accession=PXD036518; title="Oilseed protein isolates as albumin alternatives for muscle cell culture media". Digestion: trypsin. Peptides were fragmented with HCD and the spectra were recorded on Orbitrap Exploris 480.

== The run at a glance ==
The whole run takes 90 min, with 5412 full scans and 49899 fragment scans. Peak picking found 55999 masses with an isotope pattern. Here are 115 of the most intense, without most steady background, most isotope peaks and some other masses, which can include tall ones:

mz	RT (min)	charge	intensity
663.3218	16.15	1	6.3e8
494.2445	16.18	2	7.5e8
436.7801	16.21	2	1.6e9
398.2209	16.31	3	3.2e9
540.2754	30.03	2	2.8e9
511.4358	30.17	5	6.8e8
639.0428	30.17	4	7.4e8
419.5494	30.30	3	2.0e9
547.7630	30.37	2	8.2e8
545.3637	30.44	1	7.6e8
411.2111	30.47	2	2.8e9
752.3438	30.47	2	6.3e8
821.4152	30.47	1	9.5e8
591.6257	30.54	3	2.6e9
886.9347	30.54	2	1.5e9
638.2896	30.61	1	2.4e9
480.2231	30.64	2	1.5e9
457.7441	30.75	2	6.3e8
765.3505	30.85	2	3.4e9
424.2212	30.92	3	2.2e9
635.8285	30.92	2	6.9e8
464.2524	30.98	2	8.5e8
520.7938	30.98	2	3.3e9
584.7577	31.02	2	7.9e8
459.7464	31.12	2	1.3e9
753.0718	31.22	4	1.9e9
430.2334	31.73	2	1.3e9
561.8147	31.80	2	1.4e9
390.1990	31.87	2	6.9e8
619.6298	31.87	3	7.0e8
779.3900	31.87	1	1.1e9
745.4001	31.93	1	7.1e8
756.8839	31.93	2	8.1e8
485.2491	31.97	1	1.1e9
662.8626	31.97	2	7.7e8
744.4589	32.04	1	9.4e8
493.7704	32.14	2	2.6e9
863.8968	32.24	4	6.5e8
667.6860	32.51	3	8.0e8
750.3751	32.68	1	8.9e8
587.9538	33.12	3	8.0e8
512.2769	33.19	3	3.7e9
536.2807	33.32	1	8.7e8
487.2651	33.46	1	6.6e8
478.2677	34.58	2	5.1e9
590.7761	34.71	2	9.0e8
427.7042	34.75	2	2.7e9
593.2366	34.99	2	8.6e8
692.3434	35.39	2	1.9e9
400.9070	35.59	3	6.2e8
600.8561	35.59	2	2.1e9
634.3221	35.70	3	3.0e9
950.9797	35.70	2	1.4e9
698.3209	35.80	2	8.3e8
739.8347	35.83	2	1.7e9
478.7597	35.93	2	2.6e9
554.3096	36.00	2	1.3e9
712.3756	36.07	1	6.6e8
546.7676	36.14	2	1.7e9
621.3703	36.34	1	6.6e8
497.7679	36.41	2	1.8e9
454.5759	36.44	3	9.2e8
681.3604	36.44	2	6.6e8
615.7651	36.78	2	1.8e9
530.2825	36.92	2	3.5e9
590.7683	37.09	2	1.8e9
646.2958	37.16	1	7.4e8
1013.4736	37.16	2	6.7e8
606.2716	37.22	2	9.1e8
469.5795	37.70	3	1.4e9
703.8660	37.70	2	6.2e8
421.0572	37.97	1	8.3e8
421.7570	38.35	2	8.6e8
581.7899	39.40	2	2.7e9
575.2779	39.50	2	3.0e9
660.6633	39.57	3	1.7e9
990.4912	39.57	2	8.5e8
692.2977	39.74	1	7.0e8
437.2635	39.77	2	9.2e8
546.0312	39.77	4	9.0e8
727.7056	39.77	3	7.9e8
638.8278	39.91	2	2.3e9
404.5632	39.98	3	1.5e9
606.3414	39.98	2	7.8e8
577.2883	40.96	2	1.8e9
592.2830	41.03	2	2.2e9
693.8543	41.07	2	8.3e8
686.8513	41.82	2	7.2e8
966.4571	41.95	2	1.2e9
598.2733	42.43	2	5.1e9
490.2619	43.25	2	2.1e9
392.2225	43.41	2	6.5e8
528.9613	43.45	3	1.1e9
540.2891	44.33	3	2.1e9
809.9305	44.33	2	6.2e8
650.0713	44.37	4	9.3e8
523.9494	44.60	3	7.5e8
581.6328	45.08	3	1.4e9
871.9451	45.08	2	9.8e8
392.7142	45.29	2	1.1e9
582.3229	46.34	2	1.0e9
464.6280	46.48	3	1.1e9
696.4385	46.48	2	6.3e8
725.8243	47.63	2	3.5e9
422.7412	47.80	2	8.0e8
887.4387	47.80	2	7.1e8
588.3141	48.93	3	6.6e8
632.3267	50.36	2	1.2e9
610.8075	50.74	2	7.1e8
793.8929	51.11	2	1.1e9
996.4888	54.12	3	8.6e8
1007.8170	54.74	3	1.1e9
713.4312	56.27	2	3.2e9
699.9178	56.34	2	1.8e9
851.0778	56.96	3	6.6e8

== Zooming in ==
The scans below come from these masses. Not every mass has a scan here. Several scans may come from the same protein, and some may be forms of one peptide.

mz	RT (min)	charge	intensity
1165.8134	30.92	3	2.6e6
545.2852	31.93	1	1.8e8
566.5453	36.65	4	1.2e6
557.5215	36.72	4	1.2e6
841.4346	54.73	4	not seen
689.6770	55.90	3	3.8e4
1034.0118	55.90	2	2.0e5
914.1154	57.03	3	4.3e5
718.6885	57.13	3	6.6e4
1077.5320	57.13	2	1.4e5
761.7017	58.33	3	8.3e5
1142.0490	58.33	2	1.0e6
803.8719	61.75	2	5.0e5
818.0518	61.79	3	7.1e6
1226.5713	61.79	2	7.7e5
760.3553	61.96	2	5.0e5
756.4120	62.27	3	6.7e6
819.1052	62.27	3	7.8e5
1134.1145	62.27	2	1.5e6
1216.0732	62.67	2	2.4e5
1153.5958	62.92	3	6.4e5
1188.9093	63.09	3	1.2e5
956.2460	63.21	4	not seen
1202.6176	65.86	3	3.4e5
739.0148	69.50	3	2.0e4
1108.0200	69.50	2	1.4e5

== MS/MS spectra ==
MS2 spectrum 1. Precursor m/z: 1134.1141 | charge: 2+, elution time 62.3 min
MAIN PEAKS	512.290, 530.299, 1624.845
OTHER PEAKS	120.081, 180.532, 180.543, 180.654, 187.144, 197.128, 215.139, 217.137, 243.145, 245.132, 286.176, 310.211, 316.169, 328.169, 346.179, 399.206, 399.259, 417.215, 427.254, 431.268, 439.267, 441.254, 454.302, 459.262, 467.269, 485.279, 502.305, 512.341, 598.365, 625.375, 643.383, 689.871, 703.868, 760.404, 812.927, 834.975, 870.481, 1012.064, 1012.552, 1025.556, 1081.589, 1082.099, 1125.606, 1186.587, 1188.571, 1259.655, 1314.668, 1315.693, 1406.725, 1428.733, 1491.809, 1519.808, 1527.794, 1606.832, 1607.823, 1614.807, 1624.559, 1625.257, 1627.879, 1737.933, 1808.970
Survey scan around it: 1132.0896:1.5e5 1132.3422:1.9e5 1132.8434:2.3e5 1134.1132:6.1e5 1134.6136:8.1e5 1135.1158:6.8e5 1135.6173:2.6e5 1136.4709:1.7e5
Suggested sequence: MITLAIPVNKPGRFESFFLS
Reliability: 99%
Also possible: -
Annotated peaks: 1186.587: y(10), 1314.668: y(11), 1428.733: y(12), 1527.794: y(13), 1624.845: y(14), 812.927: y(14)++, 1737.933: y(15), 1808.970: y(16), 1012.064: y(18)++, 245.132: b(2), 346.179: b(3), 459.262: b(4), 530.299: b(5), 643.383: b(6), 1081.589: b(19)++, 1606.832: y(14)-H2O, 1607.823: y(14)-NH3, 328.169: b(3)-H2O, 441.254: b(4)-H2O, 512.290: b(5)-H2O, 625.375: b(6)-H2O, 217.137: a(2), 431.268: a(4), 502.305: a(5), 1125.606: precursor-NH3++, 187.144: internal IT-CO, 197.128: internal PV, 215.139: internal IT, 243.145: internal NK, 286.176: internal TLA, 310.211: internal IPV, 399.259: internal ITLA, 439.267: internal PVNK, 120.081: imm F, 1082.099: b(19)++ M+1

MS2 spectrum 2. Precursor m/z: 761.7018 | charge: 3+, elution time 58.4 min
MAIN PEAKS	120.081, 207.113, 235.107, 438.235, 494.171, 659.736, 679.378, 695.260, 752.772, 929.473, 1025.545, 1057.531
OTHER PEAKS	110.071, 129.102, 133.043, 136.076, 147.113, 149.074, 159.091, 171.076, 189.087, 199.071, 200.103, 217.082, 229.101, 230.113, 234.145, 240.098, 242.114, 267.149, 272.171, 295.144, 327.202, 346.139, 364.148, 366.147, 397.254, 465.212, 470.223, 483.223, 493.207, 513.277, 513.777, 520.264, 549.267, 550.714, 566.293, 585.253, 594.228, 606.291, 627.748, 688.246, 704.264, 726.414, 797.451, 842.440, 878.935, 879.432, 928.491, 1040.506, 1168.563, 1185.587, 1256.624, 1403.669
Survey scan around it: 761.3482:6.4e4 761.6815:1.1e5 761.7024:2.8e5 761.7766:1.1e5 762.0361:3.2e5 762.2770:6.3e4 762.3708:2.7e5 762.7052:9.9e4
Suggested sequence: ESFFLSSTQAQQSYLQGFSK
Reliability: 99%
Also possible: -
Annotated peaks: 147.113: y(1), 234.145: y(2), 438.235: y(4), 566.293: y(5), 679.378: y(6), 842.440: y(7), 929.473: y(8), 1057.531: y(9), 1185.587: y(10), 1256.624: y(11), 217.082: b(2), 364.148: b(3), 129.102: y(1)-H2O, 549.267: y(5)-NH3, 1040.506: y(9)-NH3, 520.264: y(9)-H2O++, 1168.563: y(10)-NH3, 199.071: b(2)-H2O, 346.139: b(3)-H2O, 493.207: b(4)-H2O, 606.291: b(5)-H2O, 189.087: a(2), 200.103: internal QA, 207.113: internal SF-CO, 230.113: internal TQ, 235.107: internal SF, 267.149: internal FF-CO, 295.144: internal FF, 120.081: imm F, 136.076: imm Y

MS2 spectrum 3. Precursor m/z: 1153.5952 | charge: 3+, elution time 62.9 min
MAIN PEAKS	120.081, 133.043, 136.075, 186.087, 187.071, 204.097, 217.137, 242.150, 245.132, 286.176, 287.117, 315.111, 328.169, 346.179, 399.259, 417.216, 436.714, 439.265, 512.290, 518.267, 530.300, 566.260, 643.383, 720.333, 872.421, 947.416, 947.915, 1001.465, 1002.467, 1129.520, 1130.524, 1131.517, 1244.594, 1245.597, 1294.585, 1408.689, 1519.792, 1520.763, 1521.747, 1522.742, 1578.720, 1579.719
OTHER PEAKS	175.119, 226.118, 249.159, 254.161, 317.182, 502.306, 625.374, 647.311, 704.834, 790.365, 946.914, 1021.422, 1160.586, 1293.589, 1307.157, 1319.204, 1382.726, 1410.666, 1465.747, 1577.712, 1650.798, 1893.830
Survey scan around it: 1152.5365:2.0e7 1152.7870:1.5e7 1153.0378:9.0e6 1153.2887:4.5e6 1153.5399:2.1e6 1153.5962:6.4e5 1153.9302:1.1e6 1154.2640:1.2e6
Relative to scan 1, the neutral mass is about 1191.55 Da heavier. The peaks in common include scan 1's b(2), b(3), b(5) and b(6). Moved by the same mass, divided by the ion's charge: scan 1's y(14)++ to 1408.689 (y(25)++ here).
Suggested sequence: MITLAIPVNKPGRFESFFLSSTQAQQSYLQG
Reliability: 90%
Also possible: -
Annotated peaks: 204.097: y(2), 317.182: y(3), 1408.689: y(25)++, 245.132: b(2), 346.179: b(3), 530.300: b(5), 643.383: b(6), 1382.726: b(25)++, 186.087: y(2)-H2O, 187.071: y(2)-NH3, 328.169: b(3)-H2O, 512.290: b(5)-H2O, 625.374: b(6)-H2O, 217.137: a(2), 502.306: a(5), 286.176: internal TLA, 399.259: internal ITLA, 439.265: internal PVNK, 120.081: imm F, 136.075: imm Y

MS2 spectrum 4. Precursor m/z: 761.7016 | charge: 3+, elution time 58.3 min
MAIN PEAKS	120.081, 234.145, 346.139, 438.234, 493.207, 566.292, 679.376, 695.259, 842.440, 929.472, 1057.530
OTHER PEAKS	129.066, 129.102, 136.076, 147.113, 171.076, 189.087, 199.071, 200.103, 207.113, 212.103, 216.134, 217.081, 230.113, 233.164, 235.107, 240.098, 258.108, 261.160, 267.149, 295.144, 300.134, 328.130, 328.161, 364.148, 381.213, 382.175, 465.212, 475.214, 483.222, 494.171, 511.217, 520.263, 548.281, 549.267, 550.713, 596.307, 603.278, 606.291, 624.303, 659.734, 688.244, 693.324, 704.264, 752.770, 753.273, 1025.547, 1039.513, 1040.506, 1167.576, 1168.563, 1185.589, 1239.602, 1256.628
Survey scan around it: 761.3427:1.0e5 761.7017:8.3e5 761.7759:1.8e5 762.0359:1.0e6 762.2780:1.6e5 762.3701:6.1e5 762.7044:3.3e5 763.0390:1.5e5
Same precursor as scan 2 and at about the same time. Recurring here: that scan's y(4), y(5), y(6), y(7), y(8), y(9), y(10) and y(11).
Suggested sequence: ESFFLSSTQAQQSYLQGFSK
Reliability: 99%
Also possible: -
Annotated peaks: 147.113: y(1), 234.145: y(2), 381.213: y(3), 438.234: y(4), 566.292: y(5), 679.376: y(6), 842.440: y(7), 929.472: y(8), 1057.530: y(9), 1185.589: y(10), 1256.628: y(11), 217.081: b(2), 364.148: b(3), 511.217: b(4), 624.303: b(5), 129.102: y(1)-H2O, 216.134: y(2)-H2O, 548.281: y(5)-H2O, 549.267: y(5)-NH3, 1039.513: y(9)-H2O, 1040.506: y(9)-NH3, 520.263: y(9)-H2O++, 1167.576: y(10)-H2O, 1168.563: y(10)-NH3, 1239.602: y(11)-NH3, 199.071: b(2)-H2O, 346.139: b(3)-H2O, 493.207: b(4)-H2O, 606.291: b(5)-H2O, 693.324: b(6)-H2O, 189.087: a(2), 483.222: a(4), 596.307: a(5), 200.103: internal QA, 207.113: internal SF-CO, 212.103: internal TQ-H2O, 230.113: internal TQ, 233.164: internal FL-CO, 235.107: internal SF, 261.160: internal FL, 267.149: internal FF-CO, 295.144: internal FF, 328.161: internal QAQ, 382.175: internal SFF, 120.081: imm F, 136.076: imm Y

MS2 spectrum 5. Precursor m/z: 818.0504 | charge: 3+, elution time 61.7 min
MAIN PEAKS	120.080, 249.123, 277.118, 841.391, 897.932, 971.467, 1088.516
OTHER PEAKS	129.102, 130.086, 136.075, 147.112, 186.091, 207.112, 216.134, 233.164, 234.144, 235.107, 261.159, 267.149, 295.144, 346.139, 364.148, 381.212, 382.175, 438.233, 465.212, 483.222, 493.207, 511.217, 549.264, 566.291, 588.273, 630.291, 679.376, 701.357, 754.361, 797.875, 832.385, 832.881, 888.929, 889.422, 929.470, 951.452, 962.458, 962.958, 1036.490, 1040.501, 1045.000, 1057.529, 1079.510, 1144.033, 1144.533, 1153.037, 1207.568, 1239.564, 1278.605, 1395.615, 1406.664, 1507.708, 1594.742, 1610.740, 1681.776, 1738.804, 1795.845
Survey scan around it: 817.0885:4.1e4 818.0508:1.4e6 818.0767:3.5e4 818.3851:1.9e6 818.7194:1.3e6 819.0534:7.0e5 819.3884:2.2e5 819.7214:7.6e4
Suggested sequence: unidentified

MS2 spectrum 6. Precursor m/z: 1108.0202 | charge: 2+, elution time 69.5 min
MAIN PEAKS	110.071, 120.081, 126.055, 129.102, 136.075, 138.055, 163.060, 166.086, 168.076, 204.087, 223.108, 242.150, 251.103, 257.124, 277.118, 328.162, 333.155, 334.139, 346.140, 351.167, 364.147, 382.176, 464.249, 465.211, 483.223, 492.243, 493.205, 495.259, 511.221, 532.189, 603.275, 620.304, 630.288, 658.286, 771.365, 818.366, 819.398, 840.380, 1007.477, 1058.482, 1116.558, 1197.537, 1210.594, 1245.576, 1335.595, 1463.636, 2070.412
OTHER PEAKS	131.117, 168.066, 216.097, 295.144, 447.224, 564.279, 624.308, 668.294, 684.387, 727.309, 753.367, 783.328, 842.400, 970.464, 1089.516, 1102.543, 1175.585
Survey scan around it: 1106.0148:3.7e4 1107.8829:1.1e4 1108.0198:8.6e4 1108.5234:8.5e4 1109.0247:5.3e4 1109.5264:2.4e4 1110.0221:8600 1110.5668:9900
Suggested sequence: FESFFLSSTQAQQSYLQGF
Reliability: 99%
Also possible: -
Annotated peaks: 166.086: y(1), 223.108: y(2), 351.167: y(3), 464.249: y(4), 842.400: y(7), 970.464: y(8), 277.118: b(2), 364.147: b(3), 511.221: b(4), 658.286: b(5), 771.365: b(6), 1245.576: b(11), 333.155: y(3)-H2O, 334.139: y(3)-NH3, 447.224: y(4)-NH3, 346.140: b(3)-H2O, 493.205: b(4)-H2O, 753.367: b(6)-H2O, 483.223: a(4), 630.288: a(5), 216.097: internal QS, 242.150: internal LQ, 251.103: internal SY, 257.124: internal QQ, 295.144: internal FF, 328.162: internal QAQ, 382.176: internal SFF, 492.243: internal QSYL, 495.259: internal SFFL, 120.081: imm F, 136.075: imm Y

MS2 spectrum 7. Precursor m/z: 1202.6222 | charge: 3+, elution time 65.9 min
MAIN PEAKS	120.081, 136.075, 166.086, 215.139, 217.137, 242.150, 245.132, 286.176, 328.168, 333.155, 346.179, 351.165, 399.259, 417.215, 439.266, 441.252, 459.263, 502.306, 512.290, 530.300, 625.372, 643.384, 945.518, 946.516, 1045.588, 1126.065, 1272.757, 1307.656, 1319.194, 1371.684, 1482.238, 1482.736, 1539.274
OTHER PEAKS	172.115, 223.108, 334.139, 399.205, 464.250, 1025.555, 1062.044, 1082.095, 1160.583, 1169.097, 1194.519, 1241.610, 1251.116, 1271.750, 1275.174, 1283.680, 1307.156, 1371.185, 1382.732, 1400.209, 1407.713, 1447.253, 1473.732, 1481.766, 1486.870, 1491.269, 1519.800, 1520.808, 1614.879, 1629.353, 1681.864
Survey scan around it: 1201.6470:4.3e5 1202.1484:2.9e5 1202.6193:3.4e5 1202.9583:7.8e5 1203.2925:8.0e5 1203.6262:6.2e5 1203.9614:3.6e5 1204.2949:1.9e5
Relative to scan 3, the neutral mass is about 147.08 Da heavier. The peaks in common include scan 3's b(2), b(3), b(5), b(6) and b(25)++. Shifted by that mass, divided by the ion's charge: that scan's y(25)++ to 1482.238 (y(26)++ here).
Suggested sequence: MITLAIPVNKPGRFESFFLSSTQAQQSYLQGF
Reliability: 90%
Also possible: -
Annotated peaks: 166.086: y(1), 223.108: y(2), 351.165: y(3), 464.250: y(4), 1482.238: y(26)++, 245.132: b(2), 346.179: b(3), 459.263: b(4), 530.300: b(5), 643.384: b(6), 1382.732: b(25)++, 333.155: y(3)-H2O, 334.139: y(3)-NH3, 1473.732: y(26)-NH3++, 328.168: b(3)-H2O, 441.252: b(4)-H2O, 512.290: b(5)-H2O, 625.372: b(6)-H2O, 1481.766: b(27)-NH3++, 217.137: a(2), 502.306: a(5), 215.139: internal IT, 242.150: internal LQ, 286.176: internal TLA, 399.259: internal ITLA, 439.266: internal PVNK, 120.081: imm F, 136.075: imm Y, 1482.736: y(26)++ M+1

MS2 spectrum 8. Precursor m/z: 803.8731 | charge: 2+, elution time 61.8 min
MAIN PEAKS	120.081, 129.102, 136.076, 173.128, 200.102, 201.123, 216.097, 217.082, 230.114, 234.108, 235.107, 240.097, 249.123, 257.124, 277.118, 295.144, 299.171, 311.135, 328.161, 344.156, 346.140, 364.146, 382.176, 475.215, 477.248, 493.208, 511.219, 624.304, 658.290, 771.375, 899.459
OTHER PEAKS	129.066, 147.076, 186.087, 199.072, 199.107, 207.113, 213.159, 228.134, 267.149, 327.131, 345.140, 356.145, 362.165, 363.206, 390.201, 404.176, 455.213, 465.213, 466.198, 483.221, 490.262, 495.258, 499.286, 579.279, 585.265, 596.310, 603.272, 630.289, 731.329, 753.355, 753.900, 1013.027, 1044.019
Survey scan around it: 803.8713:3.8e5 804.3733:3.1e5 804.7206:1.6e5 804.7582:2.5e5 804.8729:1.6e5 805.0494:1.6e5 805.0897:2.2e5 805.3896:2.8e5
Compared with scan 6, the neutral mass is about 608.29 Da lighter. Shared peaks include scan 6's b(2), b(3), b(4), b(5) and b(6). Moved by the same mass: that scan's y(7) to 234.108 (y(2) here), y(8) to 362.165 (y(3) here).
Suggested sequence: FESFFLSSTQAQQS
Reliability: 99%
Also possible: -
Annotated peaks: 234.108: y(2), 362.165: y(3), 277.118: b(2), 364.146: b(3), 511.219: b(4), 658.290: b(5), 771.375: b(6), 216.097: y(2)-H2O, 217.082: y(2)-NH3, 344.156: y(3)-H2O, 345.140: y(3)-NH3, 731.329: y(7)-H2O, 346.140: b(3)-H2O, 493.208: b(4)-H2O, 753.355: b(6)-H2O, 249.123: a(2), 483.221: a(4), 630.289: a(5), 173.128: internal LS-CO, 200.102: internal QA, 201.123: internal LS, 207.113: internal SF-CO, 230.114: internal TQ, 235.107: internal SF, 257.124: internal QQ, 267.149: internal FF-CO, 295.144: internal FF, 328.161: internal QAQ, 382.176: internal SFF, 404.176: internal SSTQ, 495.258: internal SFFL, 120.081: imm F

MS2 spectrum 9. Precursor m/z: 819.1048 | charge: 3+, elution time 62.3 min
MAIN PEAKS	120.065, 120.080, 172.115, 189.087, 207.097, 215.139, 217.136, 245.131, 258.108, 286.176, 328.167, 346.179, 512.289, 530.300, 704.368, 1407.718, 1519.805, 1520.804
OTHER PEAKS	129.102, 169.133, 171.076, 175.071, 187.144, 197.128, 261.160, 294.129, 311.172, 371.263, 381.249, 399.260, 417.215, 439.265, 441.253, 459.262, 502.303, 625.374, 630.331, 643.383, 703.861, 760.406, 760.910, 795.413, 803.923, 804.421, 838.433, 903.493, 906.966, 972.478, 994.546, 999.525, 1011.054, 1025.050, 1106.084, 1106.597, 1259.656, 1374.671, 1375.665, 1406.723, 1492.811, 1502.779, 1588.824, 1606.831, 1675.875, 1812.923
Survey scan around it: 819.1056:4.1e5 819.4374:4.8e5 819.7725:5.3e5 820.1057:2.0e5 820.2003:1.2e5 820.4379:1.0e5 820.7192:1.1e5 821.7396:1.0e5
Relative to scan 1, the neutral mass is about 188.08 Da heavier. The two peak together, so the shorter may have broken off the longer in the ion source. Recurring here: that scan's b(2), b(3), b(4), b(5) and b(6). Moved by the same mass, divided by the ion's charge: scan 1's y(10) to 1374.671 (y(12) here), y(14) to 1812.923 (y(16) here), y(14)++ to 906.966 (y(16)++ here), y(18)++ to 1106.084 (y(20)++ here).
Suggested sequence: MITLAIPVNKPGRFESFFLSST
Reliability: 99%
Also possible: -
Annotated peaks: 120.065: y(1), 207.097: y(2), 294.129: y(3), 1374.671: y(12), 1812.923: y(16), 906.966: y(16)++, 1106.084: y(20)++, 245.131: b(2), 346.179: b(3), 459.262: b(4), 530.300: b(5), 643.383: b(6), 1025.050: b(18)++, 189.087: y(2)-H2O, 328.167: b(3)-H2O, 441.253: b(4)-H2O, 512.289: b(5)-H2O, 625.374: b(6)-H2O, 217.136: a(2), 502.303: a(5), 169.133: internal PV-CO, 175.071: internal SS, 187.144: internal IT-CO, 197.128: internal PV, 215.139: internal IT, 261.160: internal FL, 286.176: internal TLA, 311.172: internal PVN, 381.249: internal AIPV, 399.260: internal ITLA, 439.265: internal PVNK, 120.080: imm F, 1375.665: y(12) M+1

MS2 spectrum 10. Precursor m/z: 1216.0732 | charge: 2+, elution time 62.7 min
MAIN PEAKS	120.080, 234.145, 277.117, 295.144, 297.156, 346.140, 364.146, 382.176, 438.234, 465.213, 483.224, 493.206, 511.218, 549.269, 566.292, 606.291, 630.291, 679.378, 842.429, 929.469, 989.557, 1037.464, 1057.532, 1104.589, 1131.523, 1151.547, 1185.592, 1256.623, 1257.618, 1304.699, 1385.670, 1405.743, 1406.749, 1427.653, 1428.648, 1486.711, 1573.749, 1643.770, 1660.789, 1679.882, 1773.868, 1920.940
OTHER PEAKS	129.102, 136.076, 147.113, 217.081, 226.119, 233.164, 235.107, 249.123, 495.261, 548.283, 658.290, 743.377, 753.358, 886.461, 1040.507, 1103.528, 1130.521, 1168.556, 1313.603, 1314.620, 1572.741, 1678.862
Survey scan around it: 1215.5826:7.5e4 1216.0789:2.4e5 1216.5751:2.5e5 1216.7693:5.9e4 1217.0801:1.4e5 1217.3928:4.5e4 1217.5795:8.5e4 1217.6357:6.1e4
Compared with scan 2, this peptide measures about 148.05 Da heavier. Shared peaks include that scan's y(4), y(5), y(6), y(7), y(8), y(9), y(10) and y(11).
Suggested sequence: FESFFLSSTQ[Deamidated]AQQSYLQGFSK
Reliability: 95%
Also possible: -
Annotated peaks: 147.113: y(1), 234.145: y(2), 438.234: y(4), 566.292: y(5), 679.378: y(6), 842.429: y(7), 929.469: y(8), 1057.532: y(9), 1185.592: y(10), 1256.623: y(11), 1385.670: y(12), 1486.711: y(13), 1573.749: y(14), 1660.789: y(15), 1773.868: y(16), 1920.940: y(17), 277.117: b(2), 364.146: b(3), 511.218: b(4), 658.290: b(5), 129.102: y(1)-H2O, 548.283: y(5)-H2O, 549.269: y(5)-NH3, 1040.507: y(9)-NH3, 1168.556: y(10)-NH3, 1643.770: y(15)-NH3, 346.140: b(3)-H2O, 493.206: b(4)-H2O, 753.358: b(6)-H2O, 249.123: a(2), 483.224: a(4), 630.291: a(5), 217.081: internal ES, 235.107: internal SF, 295.144: internal FF, 382.176: internal SFF, 495.261: internal SFFL, 120.080: imm F, 136.076: imm Y, 1257.618: y(11) M+1

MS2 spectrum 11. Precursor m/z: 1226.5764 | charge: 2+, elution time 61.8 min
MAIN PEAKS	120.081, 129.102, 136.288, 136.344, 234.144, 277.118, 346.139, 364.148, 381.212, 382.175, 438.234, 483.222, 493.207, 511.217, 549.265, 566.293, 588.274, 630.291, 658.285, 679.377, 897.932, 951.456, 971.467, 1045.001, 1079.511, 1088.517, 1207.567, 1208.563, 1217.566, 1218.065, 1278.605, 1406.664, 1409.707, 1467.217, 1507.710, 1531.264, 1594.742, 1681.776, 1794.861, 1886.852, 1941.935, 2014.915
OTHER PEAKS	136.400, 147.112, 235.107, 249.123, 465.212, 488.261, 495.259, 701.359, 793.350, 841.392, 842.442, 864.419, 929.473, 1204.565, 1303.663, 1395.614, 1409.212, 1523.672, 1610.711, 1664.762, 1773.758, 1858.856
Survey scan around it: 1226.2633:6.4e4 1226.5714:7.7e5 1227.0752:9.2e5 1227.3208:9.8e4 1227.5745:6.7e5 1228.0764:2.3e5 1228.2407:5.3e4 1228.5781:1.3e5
Suggested sequence: none found

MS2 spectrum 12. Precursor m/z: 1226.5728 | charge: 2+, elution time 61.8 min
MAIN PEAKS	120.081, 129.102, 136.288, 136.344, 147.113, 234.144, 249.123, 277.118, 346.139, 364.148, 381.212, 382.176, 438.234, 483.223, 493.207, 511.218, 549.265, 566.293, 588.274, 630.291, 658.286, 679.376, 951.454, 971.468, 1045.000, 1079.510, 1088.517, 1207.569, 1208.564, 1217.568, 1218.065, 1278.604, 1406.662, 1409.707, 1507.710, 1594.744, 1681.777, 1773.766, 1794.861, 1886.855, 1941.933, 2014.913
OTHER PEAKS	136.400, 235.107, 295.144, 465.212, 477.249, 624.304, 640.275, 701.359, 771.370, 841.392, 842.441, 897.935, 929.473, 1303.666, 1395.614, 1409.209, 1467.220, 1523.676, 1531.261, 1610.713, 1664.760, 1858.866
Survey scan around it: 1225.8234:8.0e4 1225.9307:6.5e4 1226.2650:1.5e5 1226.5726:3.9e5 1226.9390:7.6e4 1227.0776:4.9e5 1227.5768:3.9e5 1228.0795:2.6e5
Suggested sequence: unknown

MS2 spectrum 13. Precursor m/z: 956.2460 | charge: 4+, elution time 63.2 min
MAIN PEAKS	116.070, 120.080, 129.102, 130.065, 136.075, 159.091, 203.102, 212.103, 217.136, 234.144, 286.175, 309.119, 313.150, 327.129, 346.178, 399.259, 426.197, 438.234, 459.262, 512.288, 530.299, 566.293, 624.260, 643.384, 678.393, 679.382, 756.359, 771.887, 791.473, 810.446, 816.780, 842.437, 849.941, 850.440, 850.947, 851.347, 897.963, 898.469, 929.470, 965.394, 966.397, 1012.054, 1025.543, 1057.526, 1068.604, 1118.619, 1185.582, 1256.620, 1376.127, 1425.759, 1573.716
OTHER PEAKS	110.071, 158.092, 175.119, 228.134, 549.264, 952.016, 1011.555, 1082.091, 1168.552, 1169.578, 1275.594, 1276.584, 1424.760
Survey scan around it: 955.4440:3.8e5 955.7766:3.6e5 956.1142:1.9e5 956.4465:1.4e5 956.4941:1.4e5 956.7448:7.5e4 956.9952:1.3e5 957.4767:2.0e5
Relative to scan 10, the neutral mass is about 1390.82 Da heavier. Recurring here: scan 10's y(4), y(5), y(6), y(7), y(8), y(9), y(10) and y(11).
Suggested sequence: MITLAIPVN[Deamidated]KPGRFESFFLSSTQAQQSYLQGFSK
Reliability: 75%
Also possible: -
Annotated peaks: 234.144: y(2), 438.234: y(4), 566.293: y(5), 679.382: y(6), 842.437: y(7), 929.470: y(8), 1057.526: y(9), 1185.582: y(10), 1256.620: y(11), 346.178: b(3), 459.262: b(4), 530.299: b(5), 643.384: b(6), 952.016: b(17)++, 1025.543: b(18)++, 1082.091: b(19)++, 129.102: y(1)-H2O, 549.264: y(5)-NH3, 1168.552: y(10)-NH3, 512.288: b(5)-H2O, 217.136: a(2), 286.175: internal TLA, 399.259: internal ITLA, 120.080: imm F, 136.075: imm Y

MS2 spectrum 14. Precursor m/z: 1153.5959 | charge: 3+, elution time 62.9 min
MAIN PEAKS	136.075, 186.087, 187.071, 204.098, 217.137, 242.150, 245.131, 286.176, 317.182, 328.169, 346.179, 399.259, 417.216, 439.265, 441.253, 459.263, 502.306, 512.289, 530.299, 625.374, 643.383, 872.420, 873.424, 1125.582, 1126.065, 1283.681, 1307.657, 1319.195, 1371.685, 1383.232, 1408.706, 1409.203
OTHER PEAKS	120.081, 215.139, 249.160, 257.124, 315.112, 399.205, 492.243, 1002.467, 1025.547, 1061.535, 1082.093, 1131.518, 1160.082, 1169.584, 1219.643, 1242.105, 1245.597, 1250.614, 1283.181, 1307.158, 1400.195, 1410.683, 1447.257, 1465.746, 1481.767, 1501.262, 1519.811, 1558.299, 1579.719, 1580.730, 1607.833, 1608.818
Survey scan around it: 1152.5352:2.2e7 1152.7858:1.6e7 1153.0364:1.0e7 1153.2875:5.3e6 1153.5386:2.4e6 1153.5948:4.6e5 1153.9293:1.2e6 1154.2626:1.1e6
The same precursor as scan 3 and at about the same time. The peaks in common include scan 3's b(2), b(3), b(5), b(6), y(2), y(3) and y(25)++.
Suggested sequence: MITLAIPVNKPGRFESFFLSSTQAQQSYLQG
Reliability: 90%
Also possible: -
Annotated peaks: 204.098: y(2), 317.182: y(3), 1410.683: y(13), 1408.706: y(25)++, 1607.833: y(29)++, 245.131: b(2), 346.179: b(3), 459.263: b(4), 530.299: b(5), 643.383: b(6), 1283.181: b(23)++, 186.087: y(2)-H2O, 187.071: y(2)-NH3, 1400.195: y(25)-NH3++, 328.169: b(3)-H2O, 441.253: b(4)-H2O, 512.289: b(5)-H2O, 625.374: b(6)-H2O, 1481.767: b(27)-NH3++, 217.137: a(2), 502.306: a(5), 215.139: internal IT, 242.150: internal LQ, 257.124: internal QQ, 286.176: internal TLA, 399.259: internal ITLA, 439.265: internal PVNK, 492.243: internal QSYL, 120.081: imm F, 136.075: imm Y, 1283.681: b(23)++ M+1, 1409.203: y(25)++ M+1

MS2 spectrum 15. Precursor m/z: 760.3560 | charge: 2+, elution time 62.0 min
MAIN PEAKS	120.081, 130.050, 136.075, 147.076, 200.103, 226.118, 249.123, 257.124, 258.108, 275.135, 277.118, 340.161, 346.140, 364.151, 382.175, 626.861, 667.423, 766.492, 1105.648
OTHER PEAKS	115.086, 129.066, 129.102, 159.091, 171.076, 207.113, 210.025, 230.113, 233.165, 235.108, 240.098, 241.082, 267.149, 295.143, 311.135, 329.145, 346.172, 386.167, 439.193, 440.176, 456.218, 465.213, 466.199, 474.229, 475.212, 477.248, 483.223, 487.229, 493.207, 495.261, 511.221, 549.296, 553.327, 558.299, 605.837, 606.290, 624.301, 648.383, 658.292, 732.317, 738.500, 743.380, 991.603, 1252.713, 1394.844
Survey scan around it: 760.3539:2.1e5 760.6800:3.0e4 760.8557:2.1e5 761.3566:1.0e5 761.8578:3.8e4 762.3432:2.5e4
Relative to scan 8, the neutral mass is about 87.03 Da lighter. Recurring here: that scan's b(2), b(3), b(4) and b(5). Shifted by that mass: that scan's y(2) to 147.076 (y(1) here), y(3) to 275.135 (y(2) here).
Suggested sequence: FESFFLSSTQAQQ
Reliability: 99%
Also possible: -
Annotated peaks: 147.076: y(1), 275.135: y(2), 346.172: y(3), 474.229: y(4), 277.118: b(2), 364.151: b(3), 511.221: b(4), 658.292: b(5), 129.066: y(1)-H2O, 130.050: y(1)-NH3, 257.124: y(2)-H2O, 258.108: y(2)-NH3, 329.145: y(3)-NH3, 456.218: y(4)-H2O, 732.317: y(7)-NH3, 346.140: b(3)-H2O, 493.207: b(4)-H2O, 249.123: a(2), 483.223: a(4), 382.175: internal SFF, 495.261: internal SFFL, 120.081: imm F

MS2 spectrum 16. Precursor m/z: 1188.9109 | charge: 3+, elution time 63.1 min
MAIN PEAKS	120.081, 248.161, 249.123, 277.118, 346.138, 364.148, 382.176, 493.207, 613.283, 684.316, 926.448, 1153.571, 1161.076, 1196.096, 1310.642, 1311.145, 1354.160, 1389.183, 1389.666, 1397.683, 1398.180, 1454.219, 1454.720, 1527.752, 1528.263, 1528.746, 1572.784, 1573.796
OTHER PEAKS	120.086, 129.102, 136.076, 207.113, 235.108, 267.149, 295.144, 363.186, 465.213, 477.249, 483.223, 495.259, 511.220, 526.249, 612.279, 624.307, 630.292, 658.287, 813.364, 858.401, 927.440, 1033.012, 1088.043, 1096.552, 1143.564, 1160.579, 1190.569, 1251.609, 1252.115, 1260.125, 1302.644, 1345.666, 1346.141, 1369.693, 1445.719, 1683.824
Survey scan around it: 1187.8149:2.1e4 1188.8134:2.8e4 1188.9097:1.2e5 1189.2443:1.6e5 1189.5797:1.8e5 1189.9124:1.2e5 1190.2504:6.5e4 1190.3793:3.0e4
Against scan 6, the neutral mass is about 1349.69 Da heavier. The peaks in common include that scan's b(2), b(3), b(4) and b(5). Shifted by that mass: that scan's y(2) to 1572.784 (y(14) here).
Suggested sequence: FESFFLSSTQAQQSYLQGFSKNILEASYDTK
Reliability: 99%
Also possible: -
Annotated peaks: 248.161: y(2), 363.186: y(3), 526.249: y(4), 613.283: y(5), 684.316: y(6), 813.364: y(7), 926.448: y(8), 1153.571: y(10), 1572.784: y(14), 1096.552: y(19)++, 1160.579: y(20)++, 1196.096: y(21)++, 1260.125: y(22)++, 1310.642: y(23)++, 1354.160: y(24)++, 1397.683: y(25)++, 1454.219: y(26)++, 1527.752: y(27)++, 277.118: b(2), 364.148: b(3), 511.220: b(4), 658.287: b(5), 858.401: b(7), 129.102: y(1)-H2O, 1683.824: y(15)-NH3, 1088.043: y(19)-NH3++, 1251.609: y(22)-NH3++, 1345.666: y(24)-NH3++, 1389.183: y(25)-NH3++, 1445.719: y(26)-NH3++, 346.138: b(3)-H2O, 493.207: b(4)-H2O, 1311.145: b(23)-H2O++, 249.123: a(2), 483.223: a(4), 630.292: a(5), 207.113: internal SF-CO, 235.108: internal SF, 267.149: internal FF-CO, 295.144: internal FF, 382.176: internal SFF, 495.259: internal SFFL, 120.081: imm F, 136.076: imm Y, 1161.076: y(20)++ M+1, 1252.115: y(22)-NH3++ M+1, 1398.180: y(25)++ M+1, 1454.720: y(26)++ M+1, 1528.263: y(27)++ M+1, 1573.796: y(14) M+1

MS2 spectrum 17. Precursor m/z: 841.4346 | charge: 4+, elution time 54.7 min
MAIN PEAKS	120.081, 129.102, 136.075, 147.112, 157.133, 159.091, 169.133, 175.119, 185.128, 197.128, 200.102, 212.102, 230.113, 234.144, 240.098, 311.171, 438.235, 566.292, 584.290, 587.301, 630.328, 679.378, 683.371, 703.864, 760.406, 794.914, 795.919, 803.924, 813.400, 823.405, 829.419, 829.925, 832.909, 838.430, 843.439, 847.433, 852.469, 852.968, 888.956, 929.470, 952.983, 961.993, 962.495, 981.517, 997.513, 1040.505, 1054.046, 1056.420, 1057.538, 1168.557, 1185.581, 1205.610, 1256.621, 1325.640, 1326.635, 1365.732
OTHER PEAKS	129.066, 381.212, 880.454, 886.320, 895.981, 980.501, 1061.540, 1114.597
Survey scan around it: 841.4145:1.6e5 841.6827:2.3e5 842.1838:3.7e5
Compared with scan 2, this peptide measures about 1079.63 Da heavier. Shared peaks include scan 2's y(2), y(4), y(5), y(6), y(8), y(9), y(10) and y(11).
Suggested sequence: AIPVNKPGRFESFFLSSTQAQQSYLQGFSK
Reliability: 90%
Also possible: -
Annotated peaks: 147.112: y(1), 234.144: y(2), 381.212: y(3), 438.235: y(4), 566.292: y(5), 679.378: y(6), 929.470: y(8), 1057.538: y(9), 1185.581: y(10), 1256.621: y(11), 185.128: b(2), 795.919: b(14)++, 852.469: b(15)++, 895.981: b(16)++, 1054.046: b(19)++, 129.102: y(1)-H2O, 1040.505: y(9)-NH3, 1168.557: y(10)-NH3, 584.290: y(10)-H2O++, 981.517: b(18)-NH3++, 157.133: a(2), 169.133: internal PV-CO, 197.128: internal PV, 200.102: internal QA, 212.102: internal TQ-H2O, 230.113: internal TQ, 311.171: internal PVN, 120.081: imm F, 136.075: imm Y, 852.968: b(15)++ M+1

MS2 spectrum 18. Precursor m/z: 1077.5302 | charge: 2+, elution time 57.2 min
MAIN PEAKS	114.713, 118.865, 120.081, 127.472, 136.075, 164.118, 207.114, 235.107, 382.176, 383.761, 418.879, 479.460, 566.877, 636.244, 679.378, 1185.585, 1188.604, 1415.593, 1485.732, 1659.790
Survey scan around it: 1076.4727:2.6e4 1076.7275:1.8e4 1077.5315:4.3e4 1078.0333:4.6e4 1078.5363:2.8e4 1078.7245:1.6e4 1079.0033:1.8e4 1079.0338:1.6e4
Relative to scan 4, this peptide measures about 129.04 Da lighter. Recurring here: that scan's y(6) and y(10). Moved by the same mass: scan 4's b(3) to 235.107 (b(2) here), b(4) to 382.176 (b(3) here).
Suggested sequence: SFFLSSTQAQQSYLQGFSK
Reliability: 90%
Also possible: -
Annotated peaks: 679.378: y(6), 1185.585: y(10), 1485.732: y(13), 1659.790: y(15), 235.107: b(2), 382.176: b(3), 207.114: a(2), 120.081: imm F, 136.075: imm Y

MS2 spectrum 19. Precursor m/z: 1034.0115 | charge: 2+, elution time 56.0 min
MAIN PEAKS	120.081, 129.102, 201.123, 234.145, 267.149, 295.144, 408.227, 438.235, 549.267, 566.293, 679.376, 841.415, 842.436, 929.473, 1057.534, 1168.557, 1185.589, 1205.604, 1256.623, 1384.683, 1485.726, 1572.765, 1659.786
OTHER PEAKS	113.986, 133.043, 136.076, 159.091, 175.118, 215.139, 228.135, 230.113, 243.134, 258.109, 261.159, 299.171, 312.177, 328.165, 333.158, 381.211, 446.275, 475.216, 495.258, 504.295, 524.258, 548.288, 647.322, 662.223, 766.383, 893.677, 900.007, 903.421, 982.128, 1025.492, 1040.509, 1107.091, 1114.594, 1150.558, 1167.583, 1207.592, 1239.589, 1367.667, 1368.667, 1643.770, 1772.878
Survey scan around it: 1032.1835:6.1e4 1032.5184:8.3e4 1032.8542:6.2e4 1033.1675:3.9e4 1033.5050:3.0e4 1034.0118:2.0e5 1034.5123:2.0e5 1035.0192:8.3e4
Against scan 18, this peptide measures about 87.04 Da lighter. Recurring here: that scan's y(6), y(10), y(13) and y(15). Shifted by that mass: scan 18's b(3) to 295.144 (b(2) here).
Suggested sequence: FFLSSTQAQQSYLQGFSK
Reliability: 99%
Also possible: -
Annotated peaks: 234.145: y(2), 381.211: y(3), 438.235: y(4), 566.293: y(5), 679.376: y(6), 842.436: y(7), 929.473: y(8), 1057.534: y(9), 1185.589: y(10), 1256.623: y(11), 1384.683: y(12), 1485.726: y(13), 1572.765: y(14), 1659.786: y(15), 1772.878: y(16), 295.144: b(2), 408.227: b(3), 495.258: b(4), 129.102: y(1)-H2O, 548.288: y(5)-H2O, 549.267: y(5)-NH3, 1040.509: y(9)-NH3, 1167.583: y(10)-H2O, 1168.557: y(10)-NH3, 1239.589: y(11)-NH3, 1367.667: y(12)-NH3, 267.149: a(2), 1025.492: precursor-NH3++, 201.123: internal LS, 230.113: internal TQ, 261.159: internal FL, 299.171: internal LQG, 333.158: internal QGF, 120.081: imm F, 136.076: imm Y, 1368.667: y(12)-NH3 M+1

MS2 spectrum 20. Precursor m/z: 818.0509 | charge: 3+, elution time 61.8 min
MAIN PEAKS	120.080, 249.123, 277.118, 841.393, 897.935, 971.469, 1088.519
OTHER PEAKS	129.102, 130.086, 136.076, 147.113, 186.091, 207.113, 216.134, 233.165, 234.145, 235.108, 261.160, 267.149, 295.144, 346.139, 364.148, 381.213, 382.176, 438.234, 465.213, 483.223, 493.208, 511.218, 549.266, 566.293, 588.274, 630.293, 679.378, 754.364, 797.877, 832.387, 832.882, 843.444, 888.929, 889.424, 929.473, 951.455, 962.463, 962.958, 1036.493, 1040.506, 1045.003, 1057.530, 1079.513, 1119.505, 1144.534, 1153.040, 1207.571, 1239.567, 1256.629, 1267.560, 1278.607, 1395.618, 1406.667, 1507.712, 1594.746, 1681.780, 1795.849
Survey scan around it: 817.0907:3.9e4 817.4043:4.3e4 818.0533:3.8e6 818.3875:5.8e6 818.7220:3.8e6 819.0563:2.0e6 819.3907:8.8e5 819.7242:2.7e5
Suggested sequence: unknown

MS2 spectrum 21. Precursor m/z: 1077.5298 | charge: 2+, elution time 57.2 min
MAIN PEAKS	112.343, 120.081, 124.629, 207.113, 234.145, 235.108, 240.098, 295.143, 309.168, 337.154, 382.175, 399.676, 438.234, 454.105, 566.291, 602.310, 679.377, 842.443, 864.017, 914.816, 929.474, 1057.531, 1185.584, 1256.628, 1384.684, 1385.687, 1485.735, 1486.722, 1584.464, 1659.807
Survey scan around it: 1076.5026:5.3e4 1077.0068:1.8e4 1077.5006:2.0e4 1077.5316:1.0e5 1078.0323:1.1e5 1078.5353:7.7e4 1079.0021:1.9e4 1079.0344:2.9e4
The same precursor as scan 18 and at about the same time. The peaks in common include that scan's b(2), b(3), y(6), y(10), y(13) and y(15).
Suggested sequence: SFFLSSTQAQQSYLQGFSK
Reliability: 99%
Also possible: -
Annotated peaks: 234.145: y(2), 438.234: y(4), 566.291: y(5), 679.377: y(6), 842.443: y(7), 929.474: y(8), 1057.531: y(9), 1185.584: y(10), 1256.628: y(11), 1384.684: y(12), 1485.735: y(13), 1659.807: y(15), 235.108: b(2), 382.175: b(3), 207.113: a(2), 295.143: internal FF, 120.081: imm F, 1385.687: y(12) M+1

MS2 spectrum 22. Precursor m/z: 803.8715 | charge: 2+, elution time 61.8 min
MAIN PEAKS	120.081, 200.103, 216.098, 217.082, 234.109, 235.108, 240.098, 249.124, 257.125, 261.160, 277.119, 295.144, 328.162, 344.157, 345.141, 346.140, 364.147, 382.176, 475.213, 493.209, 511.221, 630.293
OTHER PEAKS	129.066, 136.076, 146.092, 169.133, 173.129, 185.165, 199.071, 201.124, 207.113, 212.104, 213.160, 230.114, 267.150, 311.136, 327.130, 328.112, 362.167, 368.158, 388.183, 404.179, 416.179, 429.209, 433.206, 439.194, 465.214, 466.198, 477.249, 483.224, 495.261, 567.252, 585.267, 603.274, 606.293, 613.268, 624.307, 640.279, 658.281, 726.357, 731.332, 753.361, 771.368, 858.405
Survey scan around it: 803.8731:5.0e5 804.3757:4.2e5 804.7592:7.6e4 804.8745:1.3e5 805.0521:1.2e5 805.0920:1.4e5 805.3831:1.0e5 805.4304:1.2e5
The same precursor as scan 8 and at about the same time. Recurring here: scan 8's b(2), b(3), b(4), b(5), b(6), y(2) and y(3).
Suggested sequence: FESFFLSSTQAQQS
Reliability: 99%
Also possible: -
Annotated peaks: 234.109: y(2), 362.167: y(3), 433.206: y(4), 277.119: b(2), 364.147: b(3), 511.221: b(4), 658.281: b(5), 771.368: b(6), 858.405: b(7), 216.098: y(2)-H2O, 217.082: y(2)-NH3, 344.157: y(3)-H2O, 345.141: y(3)-NH3, 416.179: y(4)-NH3, 731.332: y(7)-H2O, 346.140: b(3)-H2O, 493.209: b(4)-H2O, 640.279: b(5)-H2O, 753.361: b(6)-H2O, 249.124: a(2), 483.224: a(4), 630.293: a(5), 173.129: internal LS-CO, 200.103: internal QA, 201.124: internal LS, 207.113: internal SF-CO, 212.104: internal TQ-H2O, 230.114: internal TQ, 235.108: internal SF, 257.125: internal QQ, 261.160: internal FL, 267.150: internal FF-CO, 295.144: internal FF, 328.162: internal QAQ, 382.176: internal SFF, 388.183: internal STQA, 404.179: internal SSTQ, 429.209: internal TQAQ, 495.261: internal SFFL, 120.081: imm F

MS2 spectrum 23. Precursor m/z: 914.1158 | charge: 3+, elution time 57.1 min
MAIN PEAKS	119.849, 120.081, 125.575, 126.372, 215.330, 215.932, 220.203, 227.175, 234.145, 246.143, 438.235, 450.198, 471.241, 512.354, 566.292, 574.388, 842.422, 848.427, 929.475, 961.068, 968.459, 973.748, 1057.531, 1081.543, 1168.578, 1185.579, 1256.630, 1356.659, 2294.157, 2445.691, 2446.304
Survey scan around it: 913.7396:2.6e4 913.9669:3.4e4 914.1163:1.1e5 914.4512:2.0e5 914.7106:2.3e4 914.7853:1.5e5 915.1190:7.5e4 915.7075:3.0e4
Against scan 2, the neutral mass is about 457.24 Da heavier. Recurring here: that scan's y(2), y(4), y(5), y(8), y(9), y(10) and y(11).
Suggested sequence: PGRFESFFLSSTQAQQSYLQGFSK
Reliability: 90%
Also possible: -
Annotated peaks: 234.145: y(2), 438.235: y(4), 566.292: y(5), 929.475: y(8), 1057.531: y(9), 1185.579: y(10), 1256.630: y(11), 968.459: b(8), 1081.543: b(9), 1168.578: b(10), 1356.659: b(12), 842.422: b(15)++, 120.081: imm F

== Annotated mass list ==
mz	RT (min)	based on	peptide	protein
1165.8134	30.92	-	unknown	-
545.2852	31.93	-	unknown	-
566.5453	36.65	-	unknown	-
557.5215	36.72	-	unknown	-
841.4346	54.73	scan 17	AIPVNKPGRFESFFLSSTQAQQSYLQGFSK	CG-1
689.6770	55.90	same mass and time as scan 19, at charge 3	FFLSSTQAQQSYLQGFSK	CG-1
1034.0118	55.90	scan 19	FFLSSTQAQQSYLQGFSK	CG-1
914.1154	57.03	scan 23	PGRFESFFLSSTQAQQSYLQGFSK	CG-1
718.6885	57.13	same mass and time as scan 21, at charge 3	SFFLSSTQAQQSYLQGFSK	CG-1
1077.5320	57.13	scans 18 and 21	SFFLSSTQAQQSYLQGFSK	CG-1
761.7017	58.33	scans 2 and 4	ESFFLSSTQAQQSYLQGFSK	CG-1
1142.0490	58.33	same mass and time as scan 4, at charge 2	ESFFLSSTQAQQSYLQGFSK	CG-1
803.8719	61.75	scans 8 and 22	FESFFLSSTQAQQS	CG-1
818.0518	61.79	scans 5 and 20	unknown	-
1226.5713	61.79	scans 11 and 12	unknown	-
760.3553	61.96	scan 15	FESFFLSSTQAQQ	CG-1
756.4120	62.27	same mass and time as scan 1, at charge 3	MITLAIPVNKPGRFESFFLS	CG-1
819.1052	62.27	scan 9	MITLAIPVNKPGRFESFFLSST	CG-1
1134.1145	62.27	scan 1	MITLAIPVNKPGRFESFFLS	CG-1
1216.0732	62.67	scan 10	FESFFLSSTQ[Deamidated]AQQSYLQGFSK	CG-1
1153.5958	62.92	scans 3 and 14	MITLAIPVNKPGRFESFFLSSTQAQQSYLQG	CG-1
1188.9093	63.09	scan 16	FESFFLSSTQAQQSYLQGFSKNILEASYDTK	CG-1
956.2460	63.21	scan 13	MITLAIPVN[Deamidated]KPGRFESFFLSSTQAQQSYLQGFSK (uncertain)	CG-1, if the peptide is right
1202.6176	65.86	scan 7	MITLAIPVNKPGRFESFFLSSTQAQQSYLQGF	CG-1
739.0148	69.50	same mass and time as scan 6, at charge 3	FESFFLSSTQAQQSYLQGF	CG-1
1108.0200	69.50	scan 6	FESFFLSSTQAQQSYLQGF	CG-1

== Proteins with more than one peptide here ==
- Scans 1, 2, 3, 4, 6, 7, 8, 9, 10, 14, 15, 16, 17, 18, 19, 21, 22 and 23: 14 peptides of Beta-conglycinin alpha' subunit (CG-1, P11827). These scans cover residues 322-365 of its 621 residues. Scan 13 may belong here too.